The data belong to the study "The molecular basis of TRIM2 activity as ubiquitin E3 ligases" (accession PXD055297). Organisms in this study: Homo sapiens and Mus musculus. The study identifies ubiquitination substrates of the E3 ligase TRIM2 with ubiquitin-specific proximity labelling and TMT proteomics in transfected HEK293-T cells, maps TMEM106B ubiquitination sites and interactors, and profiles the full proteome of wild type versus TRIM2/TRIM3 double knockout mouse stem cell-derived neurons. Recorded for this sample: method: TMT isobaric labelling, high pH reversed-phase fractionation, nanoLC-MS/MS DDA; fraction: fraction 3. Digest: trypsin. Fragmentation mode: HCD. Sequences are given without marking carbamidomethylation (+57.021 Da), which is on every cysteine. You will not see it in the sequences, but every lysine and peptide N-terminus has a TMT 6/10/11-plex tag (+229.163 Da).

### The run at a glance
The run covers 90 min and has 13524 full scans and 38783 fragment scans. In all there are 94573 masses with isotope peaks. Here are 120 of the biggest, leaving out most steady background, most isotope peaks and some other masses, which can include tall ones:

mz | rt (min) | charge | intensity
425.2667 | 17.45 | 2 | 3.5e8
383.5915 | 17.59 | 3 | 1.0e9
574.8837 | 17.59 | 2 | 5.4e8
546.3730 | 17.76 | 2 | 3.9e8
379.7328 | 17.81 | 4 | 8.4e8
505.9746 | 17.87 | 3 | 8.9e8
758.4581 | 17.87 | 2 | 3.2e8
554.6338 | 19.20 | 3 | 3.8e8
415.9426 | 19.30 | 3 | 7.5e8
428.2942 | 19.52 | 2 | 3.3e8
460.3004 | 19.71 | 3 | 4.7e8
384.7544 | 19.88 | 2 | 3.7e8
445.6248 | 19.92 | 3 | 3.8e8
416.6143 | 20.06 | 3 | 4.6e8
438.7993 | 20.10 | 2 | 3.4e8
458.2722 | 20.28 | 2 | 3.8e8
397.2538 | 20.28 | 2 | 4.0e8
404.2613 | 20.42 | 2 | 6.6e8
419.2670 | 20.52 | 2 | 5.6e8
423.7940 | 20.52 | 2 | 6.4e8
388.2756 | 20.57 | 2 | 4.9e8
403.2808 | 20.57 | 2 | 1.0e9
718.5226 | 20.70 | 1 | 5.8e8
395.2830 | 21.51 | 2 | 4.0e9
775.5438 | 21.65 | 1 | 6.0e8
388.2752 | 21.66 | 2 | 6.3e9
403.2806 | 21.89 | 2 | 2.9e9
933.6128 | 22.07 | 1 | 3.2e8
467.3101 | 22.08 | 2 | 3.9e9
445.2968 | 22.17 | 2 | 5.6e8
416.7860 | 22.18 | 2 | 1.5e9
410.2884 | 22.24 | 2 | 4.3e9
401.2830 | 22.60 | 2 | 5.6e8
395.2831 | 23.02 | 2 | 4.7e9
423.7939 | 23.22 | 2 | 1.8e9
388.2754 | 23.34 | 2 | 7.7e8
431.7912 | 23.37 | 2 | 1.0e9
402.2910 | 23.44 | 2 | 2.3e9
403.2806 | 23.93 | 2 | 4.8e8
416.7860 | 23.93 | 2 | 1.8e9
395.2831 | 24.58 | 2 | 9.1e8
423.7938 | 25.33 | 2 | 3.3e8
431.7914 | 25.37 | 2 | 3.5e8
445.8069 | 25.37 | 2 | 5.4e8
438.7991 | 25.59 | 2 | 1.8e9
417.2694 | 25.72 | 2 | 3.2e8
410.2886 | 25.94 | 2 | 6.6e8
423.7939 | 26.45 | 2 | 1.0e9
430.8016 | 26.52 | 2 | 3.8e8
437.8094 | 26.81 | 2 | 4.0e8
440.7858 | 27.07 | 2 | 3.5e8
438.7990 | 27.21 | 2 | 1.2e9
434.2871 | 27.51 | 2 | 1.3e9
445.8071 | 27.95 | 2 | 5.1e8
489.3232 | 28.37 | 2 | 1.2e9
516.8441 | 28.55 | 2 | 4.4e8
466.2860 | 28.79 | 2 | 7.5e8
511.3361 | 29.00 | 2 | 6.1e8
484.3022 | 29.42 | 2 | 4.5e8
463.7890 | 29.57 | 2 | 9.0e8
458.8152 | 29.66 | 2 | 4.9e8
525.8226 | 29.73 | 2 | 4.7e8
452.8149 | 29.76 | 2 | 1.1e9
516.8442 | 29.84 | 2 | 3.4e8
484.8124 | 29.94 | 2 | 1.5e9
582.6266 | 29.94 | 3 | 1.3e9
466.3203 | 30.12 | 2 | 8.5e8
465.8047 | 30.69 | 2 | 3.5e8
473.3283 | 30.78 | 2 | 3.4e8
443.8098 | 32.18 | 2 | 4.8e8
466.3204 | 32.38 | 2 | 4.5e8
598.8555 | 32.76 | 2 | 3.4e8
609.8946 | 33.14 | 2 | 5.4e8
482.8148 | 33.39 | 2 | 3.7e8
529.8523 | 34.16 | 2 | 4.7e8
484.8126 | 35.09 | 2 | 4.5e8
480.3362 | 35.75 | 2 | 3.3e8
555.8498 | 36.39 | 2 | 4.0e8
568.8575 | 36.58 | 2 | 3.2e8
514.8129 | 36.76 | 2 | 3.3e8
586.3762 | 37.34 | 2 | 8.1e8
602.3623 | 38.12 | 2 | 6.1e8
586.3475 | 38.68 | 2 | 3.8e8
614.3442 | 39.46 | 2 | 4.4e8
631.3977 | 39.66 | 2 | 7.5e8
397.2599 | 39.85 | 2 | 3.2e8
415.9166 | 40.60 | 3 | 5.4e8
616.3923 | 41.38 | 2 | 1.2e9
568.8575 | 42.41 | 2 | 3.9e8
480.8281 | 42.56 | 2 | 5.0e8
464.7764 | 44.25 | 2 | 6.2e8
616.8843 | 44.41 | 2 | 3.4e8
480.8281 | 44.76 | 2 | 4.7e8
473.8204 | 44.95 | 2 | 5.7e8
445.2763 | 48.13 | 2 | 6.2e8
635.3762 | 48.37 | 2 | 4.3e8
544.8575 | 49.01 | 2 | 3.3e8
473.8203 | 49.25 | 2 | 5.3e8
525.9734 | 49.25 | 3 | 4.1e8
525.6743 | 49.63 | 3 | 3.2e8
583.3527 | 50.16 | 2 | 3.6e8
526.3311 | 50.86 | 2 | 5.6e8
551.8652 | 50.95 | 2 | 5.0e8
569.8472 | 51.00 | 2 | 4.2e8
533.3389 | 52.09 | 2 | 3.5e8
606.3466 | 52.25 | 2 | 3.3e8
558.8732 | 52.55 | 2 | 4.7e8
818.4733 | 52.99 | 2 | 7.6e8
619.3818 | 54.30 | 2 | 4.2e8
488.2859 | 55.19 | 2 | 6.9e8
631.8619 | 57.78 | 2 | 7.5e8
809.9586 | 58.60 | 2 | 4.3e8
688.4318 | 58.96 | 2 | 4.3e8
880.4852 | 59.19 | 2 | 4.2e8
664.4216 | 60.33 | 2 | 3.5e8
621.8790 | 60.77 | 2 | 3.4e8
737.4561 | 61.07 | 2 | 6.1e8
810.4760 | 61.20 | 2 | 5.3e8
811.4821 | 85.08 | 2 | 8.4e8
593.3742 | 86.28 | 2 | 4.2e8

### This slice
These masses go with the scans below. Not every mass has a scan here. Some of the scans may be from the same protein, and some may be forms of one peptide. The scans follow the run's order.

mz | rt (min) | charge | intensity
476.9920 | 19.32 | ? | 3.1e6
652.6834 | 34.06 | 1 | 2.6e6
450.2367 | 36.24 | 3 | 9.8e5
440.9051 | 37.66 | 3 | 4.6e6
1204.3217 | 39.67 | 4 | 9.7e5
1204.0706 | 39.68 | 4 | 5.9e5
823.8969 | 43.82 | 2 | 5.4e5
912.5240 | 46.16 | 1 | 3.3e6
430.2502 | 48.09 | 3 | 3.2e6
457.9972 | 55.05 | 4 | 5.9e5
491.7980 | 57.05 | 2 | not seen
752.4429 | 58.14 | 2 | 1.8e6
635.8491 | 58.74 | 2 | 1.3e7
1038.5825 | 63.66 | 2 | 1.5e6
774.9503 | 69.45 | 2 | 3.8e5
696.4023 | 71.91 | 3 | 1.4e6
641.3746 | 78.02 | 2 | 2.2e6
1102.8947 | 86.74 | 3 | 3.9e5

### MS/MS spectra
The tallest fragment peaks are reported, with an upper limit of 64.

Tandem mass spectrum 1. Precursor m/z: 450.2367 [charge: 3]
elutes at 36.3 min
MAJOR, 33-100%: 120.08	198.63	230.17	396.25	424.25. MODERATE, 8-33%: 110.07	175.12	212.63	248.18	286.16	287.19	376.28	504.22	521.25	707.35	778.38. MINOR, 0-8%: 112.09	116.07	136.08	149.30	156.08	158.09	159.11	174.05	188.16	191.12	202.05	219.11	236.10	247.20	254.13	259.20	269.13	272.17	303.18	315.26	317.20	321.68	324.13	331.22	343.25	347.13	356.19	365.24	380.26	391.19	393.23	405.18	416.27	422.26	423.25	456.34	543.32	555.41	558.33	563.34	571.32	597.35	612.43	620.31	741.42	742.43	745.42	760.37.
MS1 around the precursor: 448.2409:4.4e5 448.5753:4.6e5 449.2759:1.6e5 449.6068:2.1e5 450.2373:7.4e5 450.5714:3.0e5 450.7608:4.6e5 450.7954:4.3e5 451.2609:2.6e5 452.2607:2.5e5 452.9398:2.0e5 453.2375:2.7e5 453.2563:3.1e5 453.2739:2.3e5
Hits:
#1 GHFASVW[Dioxidation]QR 90%
Peak identities: 110.07: imm H | 112.09: imm R-NH3 | 120.08: imm F | 158.09: y1-NH3 | 175.12: y1 | 191.12: internal-FA-CO | 212.63: b2(2+) | 219.11: internal-FA | 230.17: tag ion | 259.20: a1 | 287.19: b1 | 303.18: y2 | 321.68: b4(2+) | 347.13: internal-W[Dioxidation]Q | 356.19: b5-H2O(2+) | 396.25: a2 | 405.18: internal-SVW[Dioxidation] | 424.25: b2 | 504.22: y3-NH3 | 521.25: y3 | 543.32: a3 | 571.32: b3 | 620.31: y4 | 707.35: y5 | 760.37: y6-H2O | 778.38: y6

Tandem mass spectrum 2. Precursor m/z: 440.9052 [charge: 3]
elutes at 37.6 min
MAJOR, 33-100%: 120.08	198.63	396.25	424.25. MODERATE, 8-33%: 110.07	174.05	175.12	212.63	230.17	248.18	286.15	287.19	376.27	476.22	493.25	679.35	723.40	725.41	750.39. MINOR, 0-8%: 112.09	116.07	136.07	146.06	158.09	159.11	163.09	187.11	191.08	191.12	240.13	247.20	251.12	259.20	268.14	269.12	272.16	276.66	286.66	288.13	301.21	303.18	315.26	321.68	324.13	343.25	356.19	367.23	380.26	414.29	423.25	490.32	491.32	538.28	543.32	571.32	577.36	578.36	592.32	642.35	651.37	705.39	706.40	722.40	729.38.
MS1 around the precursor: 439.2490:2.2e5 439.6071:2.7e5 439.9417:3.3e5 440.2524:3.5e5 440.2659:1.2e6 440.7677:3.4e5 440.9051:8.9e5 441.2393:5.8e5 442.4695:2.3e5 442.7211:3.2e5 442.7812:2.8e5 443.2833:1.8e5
Against scan 1, the neutral mass is about 27.99 Da lighter. The peaks in common include that scan's b1, b2, b2(2+), b3, b4(2+), y1 and y2. Shifted by that mass: that scan's y3 to 493.25, y4 to 592.32, y5 to 679.35, y6 to 750.39.
Hits:
#1 GHFASVW[Trp->Kynurenin]QR 90%
Peak identities: 110.07: imm H | 112.09: imm R-NH3 | 120.08: imm F | 158.09: y1-NH3 | 159.11: internal-SV-CO | 175.12: y1 | 187.11: internal-SV | 212.63: b2(2+) | 230.17: tag ion | 259.20: a1 | 287.19: b1 | 303.18: y2 | 321.68: b4(2+) | 356.19: b5-H2O(2+) | 396.25: a2 | 424.25: b2 | 476.22: y3-NH3 | 493.25: y3 | 543.32: a3 | 571.32: b3 | 592.32: y4 | 642.35: b4 | 679.35: y5 | 729.38: b5 | 750.39: y6

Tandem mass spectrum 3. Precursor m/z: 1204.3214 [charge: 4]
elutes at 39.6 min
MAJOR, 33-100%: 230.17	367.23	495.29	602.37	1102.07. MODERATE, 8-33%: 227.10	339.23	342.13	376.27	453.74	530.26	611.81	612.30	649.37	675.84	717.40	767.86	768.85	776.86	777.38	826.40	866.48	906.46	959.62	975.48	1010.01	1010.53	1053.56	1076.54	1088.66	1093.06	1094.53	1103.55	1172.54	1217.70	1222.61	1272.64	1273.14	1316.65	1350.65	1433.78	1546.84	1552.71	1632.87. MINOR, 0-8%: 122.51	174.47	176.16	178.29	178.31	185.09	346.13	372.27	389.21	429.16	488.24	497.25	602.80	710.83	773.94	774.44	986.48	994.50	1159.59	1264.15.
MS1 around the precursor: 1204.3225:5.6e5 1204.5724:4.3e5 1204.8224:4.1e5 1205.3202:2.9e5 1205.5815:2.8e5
Hits:
#1 HQPGQESTQQSDVTEDGESPEDPSGTEGQLSEEEKPEK picked at isotope +1 99%
Peak identities: 185.09: internal-SP | 227.10: internal-PE | 230.17: tag ion | 339.23: a1 | 342.13: internal-PED | 367.23: b1 | 376.27: y1 | 389.21: b5(2+) | 429.16: internal-SPED | 453.74: b6(2+) | 495.29: b2 | 497.25: b7(2+) | 602.37: y3 | 602.80: b9-H2O(2+) | 611.81: b9(2+) | 649.37: b4 | 675.84: b10(2+) | 710.83: b11-NH3(2+) | 717.40: y8(2+) | 767.86: b12-H2O(2+) | 773.94: y9(2+) | 774.44: y9(2+)+i | 776.86: b12(2+) | 826.40: b13(2+) | 866.48: y11(2+) | 906.46: b6 | 959.62: y4 | 975.48: b7-H2O | 1053.56: y15(2+) | 1076.54: b8-H2O | 1088.66: y5 | 1093.06: y16-H2O(2+) | 1094.53: b8 | 1102.07: y16(2+) | 1159.59: y17(2+) | 1217.70: y6 | 1222.61: b9 | 1272.64: y19(2+) | 1273.14: y19(2+)+i | 1350.65: b10 | 1433.78: y8 | 1552.71: b12

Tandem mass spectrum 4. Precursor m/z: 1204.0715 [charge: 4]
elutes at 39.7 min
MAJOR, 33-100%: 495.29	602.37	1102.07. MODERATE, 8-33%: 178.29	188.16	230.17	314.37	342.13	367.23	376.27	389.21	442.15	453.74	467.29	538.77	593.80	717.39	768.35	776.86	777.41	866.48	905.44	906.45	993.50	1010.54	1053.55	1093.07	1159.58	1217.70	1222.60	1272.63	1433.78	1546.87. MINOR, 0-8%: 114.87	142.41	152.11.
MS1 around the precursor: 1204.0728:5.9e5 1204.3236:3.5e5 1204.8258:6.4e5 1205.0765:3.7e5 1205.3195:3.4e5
Hits:
#1 HQPGQESTQQSDVTEDGESPEDPSGTEGQLSEEEKPEK 90%
Peak identities: 230.17: tag ion | 342.13: internal-PED | 367.23: b1 | 376.27: y1 | 389.21: b5(2+) | 453.74: b6(2+) | 467.29: a2 | 495.29: b2 | 538.77: b8-H2O(2+) | 602.37: y3 | 717.39: y8(2+) | 768.35: b12-NH3(2+) | 776.86: b12(2+) | 777.41: b5 | 866.48: y11(2+) | 906.45: b6 | 993.50: b7 | 1053.55: y15(2+) | 1093.07: y16-H2O(2+) | 1102.07: y16(2+) | 1159.58: y17(2+) | 1217.70: y6 | 1222.60: b9 | 1272.63: y19(2+) | 1433.78: y8 | 1546.87: y9

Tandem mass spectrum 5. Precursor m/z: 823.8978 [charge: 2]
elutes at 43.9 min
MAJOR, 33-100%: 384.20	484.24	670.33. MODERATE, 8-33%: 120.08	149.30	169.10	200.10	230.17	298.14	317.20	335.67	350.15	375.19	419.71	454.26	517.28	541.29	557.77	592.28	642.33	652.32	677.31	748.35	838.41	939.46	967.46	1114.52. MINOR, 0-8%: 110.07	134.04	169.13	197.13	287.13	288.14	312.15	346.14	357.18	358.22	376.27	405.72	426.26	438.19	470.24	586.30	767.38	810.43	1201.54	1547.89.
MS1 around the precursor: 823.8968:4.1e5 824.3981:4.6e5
Hits:
#1 SHSEPAEFSAQLD 99%
Peak identities: 110.07: imm H | 120.08: imm F | 134.04: y1 | 169.10: internal-PA | 200.10: internal-AQ | 230.17: tag ion | 287.13: internal-SAQ | 298.14: internal-EPA | 317.20: b1 | 357.18: y3-H2O | 375.19: y3 | 419.71: b6(2+) | 426.26: a2 | 454.26: b2 | 484.24: b7(2+) | 541.29: b3 | 557.77: b8(2+) | 592.28: b9-H2O(2+) | 642.33: a4 | 652.32: b4-H2O | 670.33: b4 | 767.38: b5 | 810.43: a6 | 838.41: b6 | 967.46: b7 | 1114.52: b8 | 1201.54: b9

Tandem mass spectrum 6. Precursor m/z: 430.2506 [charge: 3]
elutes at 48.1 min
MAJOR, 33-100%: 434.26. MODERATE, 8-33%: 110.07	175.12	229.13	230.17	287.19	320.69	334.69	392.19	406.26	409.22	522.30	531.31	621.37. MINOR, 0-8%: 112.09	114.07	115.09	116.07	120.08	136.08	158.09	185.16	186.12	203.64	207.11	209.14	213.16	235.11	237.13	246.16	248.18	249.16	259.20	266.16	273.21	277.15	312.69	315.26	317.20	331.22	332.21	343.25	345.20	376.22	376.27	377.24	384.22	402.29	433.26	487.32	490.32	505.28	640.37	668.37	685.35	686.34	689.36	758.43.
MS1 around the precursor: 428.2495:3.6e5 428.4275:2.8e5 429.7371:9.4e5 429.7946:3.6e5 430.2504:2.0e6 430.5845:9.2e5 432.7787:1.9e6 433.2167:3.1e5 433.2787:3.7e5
Hits:
#1 GFPHVIYAR 99%
Peak identities: 110.07: imm H | 112.09: imm R-NH3 | 120.08: imm F | 136.08: imm Y | 158.09: y1-NH3 | 175.12: y1 | 185.16: internal-VI-CO | 209.14: internal-HV-CO | 213.16: internal-VI | 229.13: y2-NH3 | 230.17: tag ion | 237.13: internal-HV | 246.16: y2 | 249.16: internal-IY-CO | 259.20: a1 | 277.15: internal-IY | 287.19: b1 | 334.69: b4(2+) | 376.22: internal-VIY | 384.22: b5(2+) | 392.19: y3-NH3 | 406.26: a2 | 409.22: y3 | 434.26: b2 | 505.28: y4-NH3 | 522.30: y4 | 531.31: b3 | 621.37: y5 | 640.37: a4 | 668.37: b4 | 758.43: y6

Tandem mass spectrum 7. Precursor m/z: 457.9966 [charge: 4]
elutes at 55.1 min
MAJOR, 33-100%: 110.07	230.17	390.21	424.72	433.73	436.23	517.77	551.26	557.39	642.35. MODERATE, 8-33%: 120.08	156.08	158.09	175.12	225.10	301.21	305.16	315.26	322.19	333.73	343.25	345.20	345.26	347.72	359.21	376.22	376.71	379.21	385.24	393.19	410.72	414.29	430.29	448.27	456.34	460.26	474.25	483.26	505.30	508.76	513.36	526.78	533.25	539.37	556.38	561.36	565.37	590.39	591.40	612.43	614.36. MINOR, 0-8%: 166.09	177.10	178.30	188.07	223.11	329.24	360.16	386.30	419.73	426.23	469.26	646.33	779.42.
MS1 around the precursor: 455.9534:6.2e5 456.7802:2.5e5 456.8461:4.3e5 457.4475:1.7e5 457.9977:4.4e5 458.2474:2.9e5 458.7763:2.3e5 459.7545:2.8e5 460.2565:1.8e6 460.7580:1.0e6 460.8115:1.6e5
Hits:
#1 AFGHHSVSLLDGGFR 99%
Peak identities: 110.07: imm H | 120.08: imm F | 158.09: y1-NH3 | 175.12: y1 | 225.10: internal-HS | 230.17: tag ion | 301.21: b1 | 305.16: y2-NH3 | 322.19: y2 | 379.21: y3 | 390.21: b5(2+) | 424.72: b6-H2O(2+) | 433.73: b6(2+) | 436.23: y4 | 448.27: b2 | 474.25: b7-H2O(2+) | 483.26: b7(2+) | 505.30: b3 | 517.77: b8-H2O(2+) | 526.78: b8(2+) | 533.25: y5-H2O | 551.26: y5 | 614.36: a4 | 642.35: b4 | 646.33: y6-H2O | 779.42: b5

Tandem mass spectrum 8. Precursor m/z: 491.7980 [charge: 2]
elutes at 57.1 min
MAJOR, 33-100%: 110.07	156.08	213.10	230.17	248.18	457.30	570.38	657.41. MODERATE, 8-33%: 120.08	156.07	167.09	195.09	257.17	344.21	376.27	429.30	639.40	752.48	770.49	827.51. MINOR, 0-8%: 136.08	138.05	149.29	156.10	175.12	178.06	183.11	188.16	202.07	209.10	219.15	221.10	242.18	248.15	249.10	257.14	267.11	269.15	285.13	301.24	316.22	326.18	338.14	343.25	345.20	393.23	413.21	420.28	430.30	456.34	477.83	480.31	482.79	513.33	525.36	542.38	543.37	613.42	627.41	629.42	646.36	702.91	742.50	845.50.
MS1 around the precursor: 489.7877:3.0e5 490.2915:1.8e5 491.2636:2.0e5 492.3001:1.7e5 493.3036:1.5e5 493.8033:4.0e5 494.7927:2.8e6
Hits:
#1 NLLSLGH 99%
Peak identities: 110.07: imm H | 156.08: y1 | 195.09: y2-H2O | 213.10: y2 | 230.17: tag ion | 316.22: a1 | 326.18: y3 | 344.21: b1 | 413.21: y4 | 429.30: a2 | 457.30: b2 | 482.79: precursor-H2O(2+) | 542.38: a3 | 570.38: b3 | 629.42: a4 | 639.40: b4-H2O | 657.41: b4 | 742.50: a5 | 752.48: b5-H2O | 770.49: b5 | 827.51: b6

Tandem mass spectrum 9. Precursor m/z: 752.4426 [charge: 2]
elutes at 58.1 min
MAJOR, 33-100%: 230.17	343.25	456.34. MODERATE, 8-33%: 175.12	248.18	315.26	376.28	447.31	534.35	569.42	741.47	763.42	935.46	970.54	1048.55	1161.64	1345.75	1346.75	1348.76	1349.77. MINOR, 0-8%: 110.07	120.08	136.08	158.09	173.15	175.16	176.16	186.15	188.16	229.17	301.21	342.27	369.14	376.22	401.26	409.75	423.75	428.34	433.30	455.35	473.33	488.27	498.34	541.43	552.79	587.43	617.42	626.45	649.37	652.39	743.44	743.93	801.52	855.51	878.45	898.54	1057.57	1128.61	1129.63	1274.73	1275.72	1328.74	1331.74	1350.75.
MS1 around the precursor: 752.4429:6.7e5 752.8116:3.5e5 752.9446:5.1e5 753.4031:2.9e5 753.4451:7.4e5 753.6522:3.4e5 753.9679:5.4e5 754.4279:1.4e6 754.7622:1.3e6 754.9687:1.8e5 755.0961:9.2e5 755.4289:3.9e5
Hits:
#1 LLLGDNDSAK 99%
Peak identities: 230.17: tag ion | 315.26: a1 | 343.25: b1 | 376.28: y1 | 428.34: a2 | 447.31: y2 | 456.34: b2 | 534.35: y3 | 541.43: a3 | 569.42: b3 | 626.45: b4 | 649.37: y4 | 741.47: b5 | 743.44: precursor-H2O(2+) | 743.93: precursor-NH3(2+) | 763.42: y5 | 855.51: b6 | 878.45: y6 | 935.46: y7 | 970.54: b7 | 1048.55: y8 | 1057.57: b8 | 1128.61: b9 | 1161.64: y9

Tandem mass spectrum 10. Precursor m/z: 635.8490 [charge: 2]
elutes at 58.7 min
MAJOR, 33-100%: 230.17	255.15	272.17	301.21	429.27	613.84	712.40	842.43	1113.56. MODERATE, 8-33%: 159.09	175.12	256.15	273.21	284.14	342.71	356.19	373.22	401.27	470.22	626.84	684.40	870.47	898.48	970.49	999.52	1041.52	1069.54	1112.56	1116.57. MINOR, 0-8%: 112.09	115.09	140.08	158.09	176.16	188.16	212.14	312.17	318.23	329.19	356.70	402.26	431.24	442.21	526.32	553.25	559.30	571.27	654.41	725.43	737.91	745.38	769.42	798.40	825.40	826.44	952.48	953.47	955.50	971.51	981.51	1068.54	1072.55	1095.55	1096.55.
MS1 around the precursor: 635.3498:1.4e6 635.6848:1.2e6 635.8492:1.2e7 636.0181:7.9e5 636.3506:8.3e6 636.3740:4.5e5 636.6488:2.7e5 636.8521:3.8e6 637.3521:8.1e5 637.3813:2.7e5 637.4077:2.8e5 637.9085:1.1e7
Hits:
#1 AQPWWTPR 99%
Peak identities: 112.09: imm R-NH3 | 158.09: y1-NH3 | 159.09: imm W | 175.12: y1 | 230.17: tag ion | 255.15: y2-NH3 | 256.15: internal-PW-CO | 272.17: y2 | 273.21: a1 | 284.14: internal-PW | 301.21: b1 | 356.19: y3-NH3 | 373.22: y3 | 401.27: a2 | 429.27: b2 | 470.22: internal-PWW | 526.32: b3 | 559.30: y4 | 571.27: internal-PWWT | 626.84: precursor-H2O(2+) | 684.40: a4 | 712.40: b4 | 745.38: y5 | 825.40: y6-NH3 | 842.43: y6 | 898.48: b5 | 952.48: y7-H2O | 953.47: y7-NH3 | 970.49: y7 | 981.51: b6-H2O | 999.52: b6

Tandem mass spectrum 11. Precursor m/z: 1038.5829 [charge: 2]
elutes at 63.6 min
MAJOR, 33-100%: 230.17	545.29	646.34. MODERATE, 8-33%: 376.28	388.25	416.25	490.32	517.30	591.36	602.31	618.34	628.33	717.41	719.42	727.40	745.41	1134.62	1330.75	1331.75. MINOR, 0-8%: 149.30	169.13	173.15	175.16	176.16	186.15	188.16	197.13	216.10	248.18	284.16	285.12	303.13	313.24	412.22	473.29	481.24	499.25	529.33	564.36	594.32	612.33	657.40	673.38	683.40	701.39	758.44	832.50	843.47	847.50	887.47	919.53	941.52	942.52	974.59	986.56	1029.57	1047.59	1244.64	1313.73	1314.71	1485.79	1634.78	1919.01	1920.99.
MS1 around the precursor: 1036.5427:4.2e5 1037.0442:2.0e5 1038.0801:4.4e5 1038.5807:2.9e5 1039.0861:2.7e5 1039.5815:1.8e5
Hits:
#1 WETVPVSQSLQTNK picked at isotope +1 99%
Peak identities: 169.13: internal-VP-CO | 197.13: internal-VP | 216.10: internal-SQ | 230.17: tag ion | 284.16: internal-PVS | 285.12: internal-SQS-H2O | 303.13: internal-SQS | 376.28: y1 | 388.25: a1 | 416.25: b1 | 473.29: y2-NH3 | 490.32: y2 | 499.25: internal-PVSQS | 517.30: a2 | 545.29: b2 | 591.36: y3 | 618.34: a3 | 628.33: b3-H2O | 646.34: b3 | 717.41: a4 | 719.42: y4 | 727.40: b4-H2O | 745.41: b4 | 832.50: y5 | 919.53: y6 | 941.52: b6 | 942.52: b6+i | 1029.57: precursor-NH3(2+) | 1047.59: y7 | 1134.62: y8 | 1313.73: y10-NH3 | 1330.75: y10 | 1331.75: y10+i

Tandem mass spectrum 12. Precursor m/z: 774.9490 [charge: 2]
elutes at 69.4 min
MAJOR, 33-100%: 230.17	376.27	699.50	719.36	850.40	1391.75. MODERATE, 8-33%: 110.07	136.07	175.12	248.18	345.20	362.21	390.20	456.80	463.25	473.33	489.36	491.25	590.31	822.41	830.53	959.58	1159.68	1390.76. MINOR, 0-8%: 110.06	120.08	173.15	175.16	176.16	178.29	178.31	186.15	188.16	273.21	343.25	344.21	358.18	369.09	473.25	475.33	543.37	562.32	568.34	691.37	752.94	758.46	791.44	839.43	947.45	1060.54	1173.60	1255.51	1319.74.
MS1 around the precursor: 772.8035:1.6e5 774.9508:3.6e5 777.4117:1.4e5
Hits:
#1 CTVEMPILK 99%
Peak identities: 230.17: tag ion | 362.21: a1 | 376.27: y1 | 390.20: b1 | 463.25: a2 | 489.36: y2 | 491.25: b2 | 562.32: a3 | 590.31: b3 | 691.37: a4 | 699.50: y4 | 719.36: b4 | 830.53: y5 | 850.40: b5 | 947.45: b6 | 959.58: y6 | 1060.54: b7 | 1159.68: y8 | 1173.60: b8

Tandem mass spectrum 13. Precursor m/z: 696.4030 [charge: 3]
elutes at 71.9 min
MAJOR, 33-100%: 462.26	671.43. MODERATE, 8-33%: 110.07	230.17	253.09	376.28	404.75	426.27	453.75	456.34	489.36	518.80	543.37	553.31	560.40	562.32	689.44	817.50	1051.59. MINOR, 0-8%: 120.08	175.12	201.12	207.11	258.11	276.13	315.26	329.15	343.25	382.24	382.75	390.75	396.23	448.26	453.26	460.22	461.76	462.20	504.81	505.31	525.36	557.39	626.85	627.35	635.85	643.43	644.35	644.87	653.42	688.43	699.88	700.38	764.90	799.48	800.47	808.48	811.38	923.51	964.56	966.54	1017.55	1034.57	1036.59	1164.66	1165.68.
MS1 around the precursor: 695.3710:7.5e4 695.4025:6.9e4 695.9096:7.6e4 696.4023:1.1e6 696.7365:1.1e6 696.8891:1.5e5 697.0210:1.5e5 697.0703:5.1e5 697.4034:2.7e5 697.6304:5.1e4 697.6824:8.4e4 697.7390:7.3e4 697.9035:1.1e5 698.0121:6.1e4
Hits:
#1 LLSQHDISFQEALK 99%
Peak identities: 110.07: imm H | 120.08: imm F | 201.12: internal-LS | 230.17: tag ion | 253.09: internal-HD | 258.11: internal-QE | 276.13: internal-FQ | 315.26: a1 | 329.15: internal-QEA | 343.25: b1 | 376.28: y1 | 396.23: b5-NH3(2+) | 404.75: b5(2+) | 453.26: b6-H2O(2+) | 453.75: b6-NH3(2+) | 456.34: b2 | 462.26: b6(2+) | 489.36: y2 | 518.80: b7(2+) | 525.36: b3-H2O | 543.37: b3 | 553.31: b8-H2O(2+) | 560.40: y3 | 562.32: b8(2+) | 626.85: b9-H2O(2+) | 635.85: b9(2+) | 643.43: a4 | 653.42: b4-H2O | 671.43: b4 | 689.44: y4 | 699.88: b10(2+) | 700.38: b10(2+)+i | 799.48: y5-H2O | 800.47: y5-NH3 | 808.48: b5 | 817.50: y5 | 923.51: b6 | 964.56: y6 | 1034.57: y7-NH3 | 1036.59: b7 | 1051.59: y7

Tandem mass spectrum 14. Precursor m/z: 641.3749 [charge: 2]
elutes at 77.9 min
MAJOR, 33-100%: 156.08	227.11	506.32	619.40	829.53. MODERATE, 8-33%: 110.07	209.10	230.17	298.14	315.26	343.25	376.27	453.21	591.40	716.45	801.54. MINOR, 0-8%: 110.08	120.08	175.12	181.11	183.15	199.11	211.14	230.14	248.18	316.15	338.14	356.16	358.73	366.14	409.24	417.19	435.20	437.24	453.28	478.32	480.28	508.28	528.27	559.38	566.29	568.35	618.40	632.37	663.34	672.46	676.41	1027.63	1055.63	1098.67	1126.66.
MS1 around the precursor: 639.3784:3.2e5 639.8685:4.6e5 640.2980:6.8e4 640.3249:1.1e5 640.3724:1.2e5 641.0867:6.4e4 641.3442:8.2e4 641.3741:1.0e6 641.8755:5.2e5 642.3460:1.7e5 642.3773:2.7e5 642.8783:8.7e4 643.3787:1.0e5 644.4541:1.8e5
Hits:
#1 IYIPLDYR 95%
Peak identities: 175.12: y1 | 183.15: internal-IP-CO | 211.14: internal-IP | 230.17: tag ion | 315.26: a1 | 343.25: b1 | 435.20: y3-H2O | 453.21: y3 | 478.32: a2 | 506.32: b2 | 566.29: y4 | 591.40: a3 | 619.40: b3 | 632.37: precursor-H2O(2+) | 663.34: y5 | 716.45: b4 | 801.54: a5 | 829.53: b5

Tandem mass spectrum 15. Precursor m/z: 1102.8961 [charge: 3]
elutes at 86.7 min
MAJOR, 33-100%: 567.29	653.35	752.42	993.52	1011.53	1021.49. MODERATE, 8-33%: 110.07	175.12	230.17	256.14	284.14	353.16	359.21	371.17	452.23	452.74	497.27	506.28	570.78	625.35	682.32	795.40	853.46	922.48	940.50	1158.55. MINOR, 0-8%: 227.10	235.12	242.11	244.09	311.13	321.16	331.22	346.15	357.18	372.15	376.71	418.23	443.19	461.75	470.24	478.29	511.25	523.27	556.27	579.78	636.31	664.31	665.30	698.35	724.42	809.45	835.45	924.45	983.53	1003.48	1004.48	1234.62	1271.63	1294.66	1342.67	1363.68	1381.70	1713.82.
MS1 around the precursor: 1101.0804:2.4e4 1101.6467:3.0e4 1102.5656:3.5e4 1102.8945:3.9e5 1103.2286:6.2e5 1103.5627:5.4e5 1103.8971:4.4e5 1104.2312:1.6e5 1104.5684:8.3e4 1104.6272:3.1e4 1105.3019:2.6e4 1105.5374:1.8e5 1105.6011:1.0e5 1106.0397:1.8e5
Hits:
#1 EFFVTSAPWSVIDQQAIHPELN[Deamidated]GATYR 99%
Peak identities: 110.07: imm H | 175.12: y1 | 227.10: internal-PE | 230.17: tag ion | 235.12: internal-HP | 244.09: internal-DQ | 256.14: internal-PW-CO | 284.14: internal-PW | 321.16: y2-NH3 | 331.22: a1 | 353.16: internal-PWS-H2O | 357.18: internal-IDQ | 359.21: b1 | 371.17: internal-PWS | 443.19: internal-DQQA | 470.24: internal-PWSV | 478.29: a2 | 506.28: b2 | 511.25: y9(2+) | 567.29: y5 | 570.78: y10-H2O(2+) | 579.78: y10(2+) | 625.35: a3 | 653.35: b3 | 664.31: y6-H2O | 682.32: y6 | 698.35: internal-PWSVID | 724.42: a4 | 752.42: b4 | 795.40: y7 | 835.45: b5-H2O | 853.46: b5 | 922.48: b6-H2O | 924.45: y8 | 940.50: b6 | 983.53: a7 | 993.52: b7-H2O | 1003.48: y9-H2O | 1004.48: y9-NH3 | 1011.53: b7 | 1021.49: y9 | 1158.55: y10 | 1271.63: y11 | 1294.66: b9 | 1342.67: y12 | 1363.68: b10-H2O | 1381.70: b10 | 1713.82: y15

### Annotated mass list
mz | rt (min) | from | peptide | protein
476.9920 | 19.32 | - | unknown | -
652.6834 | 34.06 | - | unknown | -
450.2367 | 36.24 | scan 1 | GHFASVW[Dioxidation]QR | Asph
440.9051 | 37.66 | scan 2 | GHFASVW[Trp->Kynurenin]QR | Asph
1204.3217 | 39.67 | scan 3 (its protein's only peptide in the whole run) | HQPGQESTQQSDVTEDGESPEDPSGTEGQLSEEEKPEK picked at isotope +1 | Bscl2 (rests on one peptide)
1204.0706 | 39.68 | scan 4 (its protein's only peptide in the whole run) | HQPGQESTQQSDVTEDGESPEDPSGTEGQLSEEEKPEK | Bscl2 (rests on one peptide)
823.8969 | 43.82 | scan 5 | SHSEPAEFSAQLD | Mpst
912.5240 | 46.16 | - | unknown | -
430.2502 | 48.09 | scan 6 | GFPHVIYAR | Smad4
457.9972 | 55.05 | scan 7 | AFGHHSVSLLDGGFR | Mpst
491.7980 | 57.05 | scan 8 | NLLSLGH | Cstf1
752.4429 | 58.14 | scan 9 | LLLGDNDSAK | Asph
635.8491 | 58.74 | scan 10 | AQPWWTPR | Asph
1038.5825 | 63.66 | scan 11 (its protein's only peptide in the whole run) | WETVPVSQSLQTNK picked at isotope +1 | Vps36 (rests on one peptide)
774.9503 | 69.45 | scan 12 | CTVEMPILK | Ctbp2 (or a close relative)
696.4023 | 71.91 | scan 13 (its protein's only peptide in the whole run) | LLSQHDISFQEALK | Pde12 (rests on one peptide)
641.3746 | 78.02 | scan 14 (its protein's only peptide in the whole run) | IYIPLDYR | Tpte (rests on one peptide)
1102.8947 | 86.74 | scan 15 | EFFVTSAPWSVIDQQAIHPELN[Deamidated]GATYR | Ctbp2

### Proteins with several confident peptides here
- Scans 1, 2, 9 and 10: 3 peptides of Aspartyl/asparaginyl beta-hydroxylase (Asph, Q8BSY0). These scans cover residues 448-457, 537-545 and 555-562 of its 741 residues.
- Scans 5 and 7: 2 peptides of 3-mercaptopyruvate sulfurtransferase (Mpst, Q99J99). These scans cover residues 119-133 and 147-159 of its 297 residues.
- Scans 12 and 15: 2 peptides of C-terminal-binding protein 2 (Ctbp2, P56546). These scans cover residues 44-52 and 360-386 of its 445 residues. 1 of the peptides could also come from a close relative.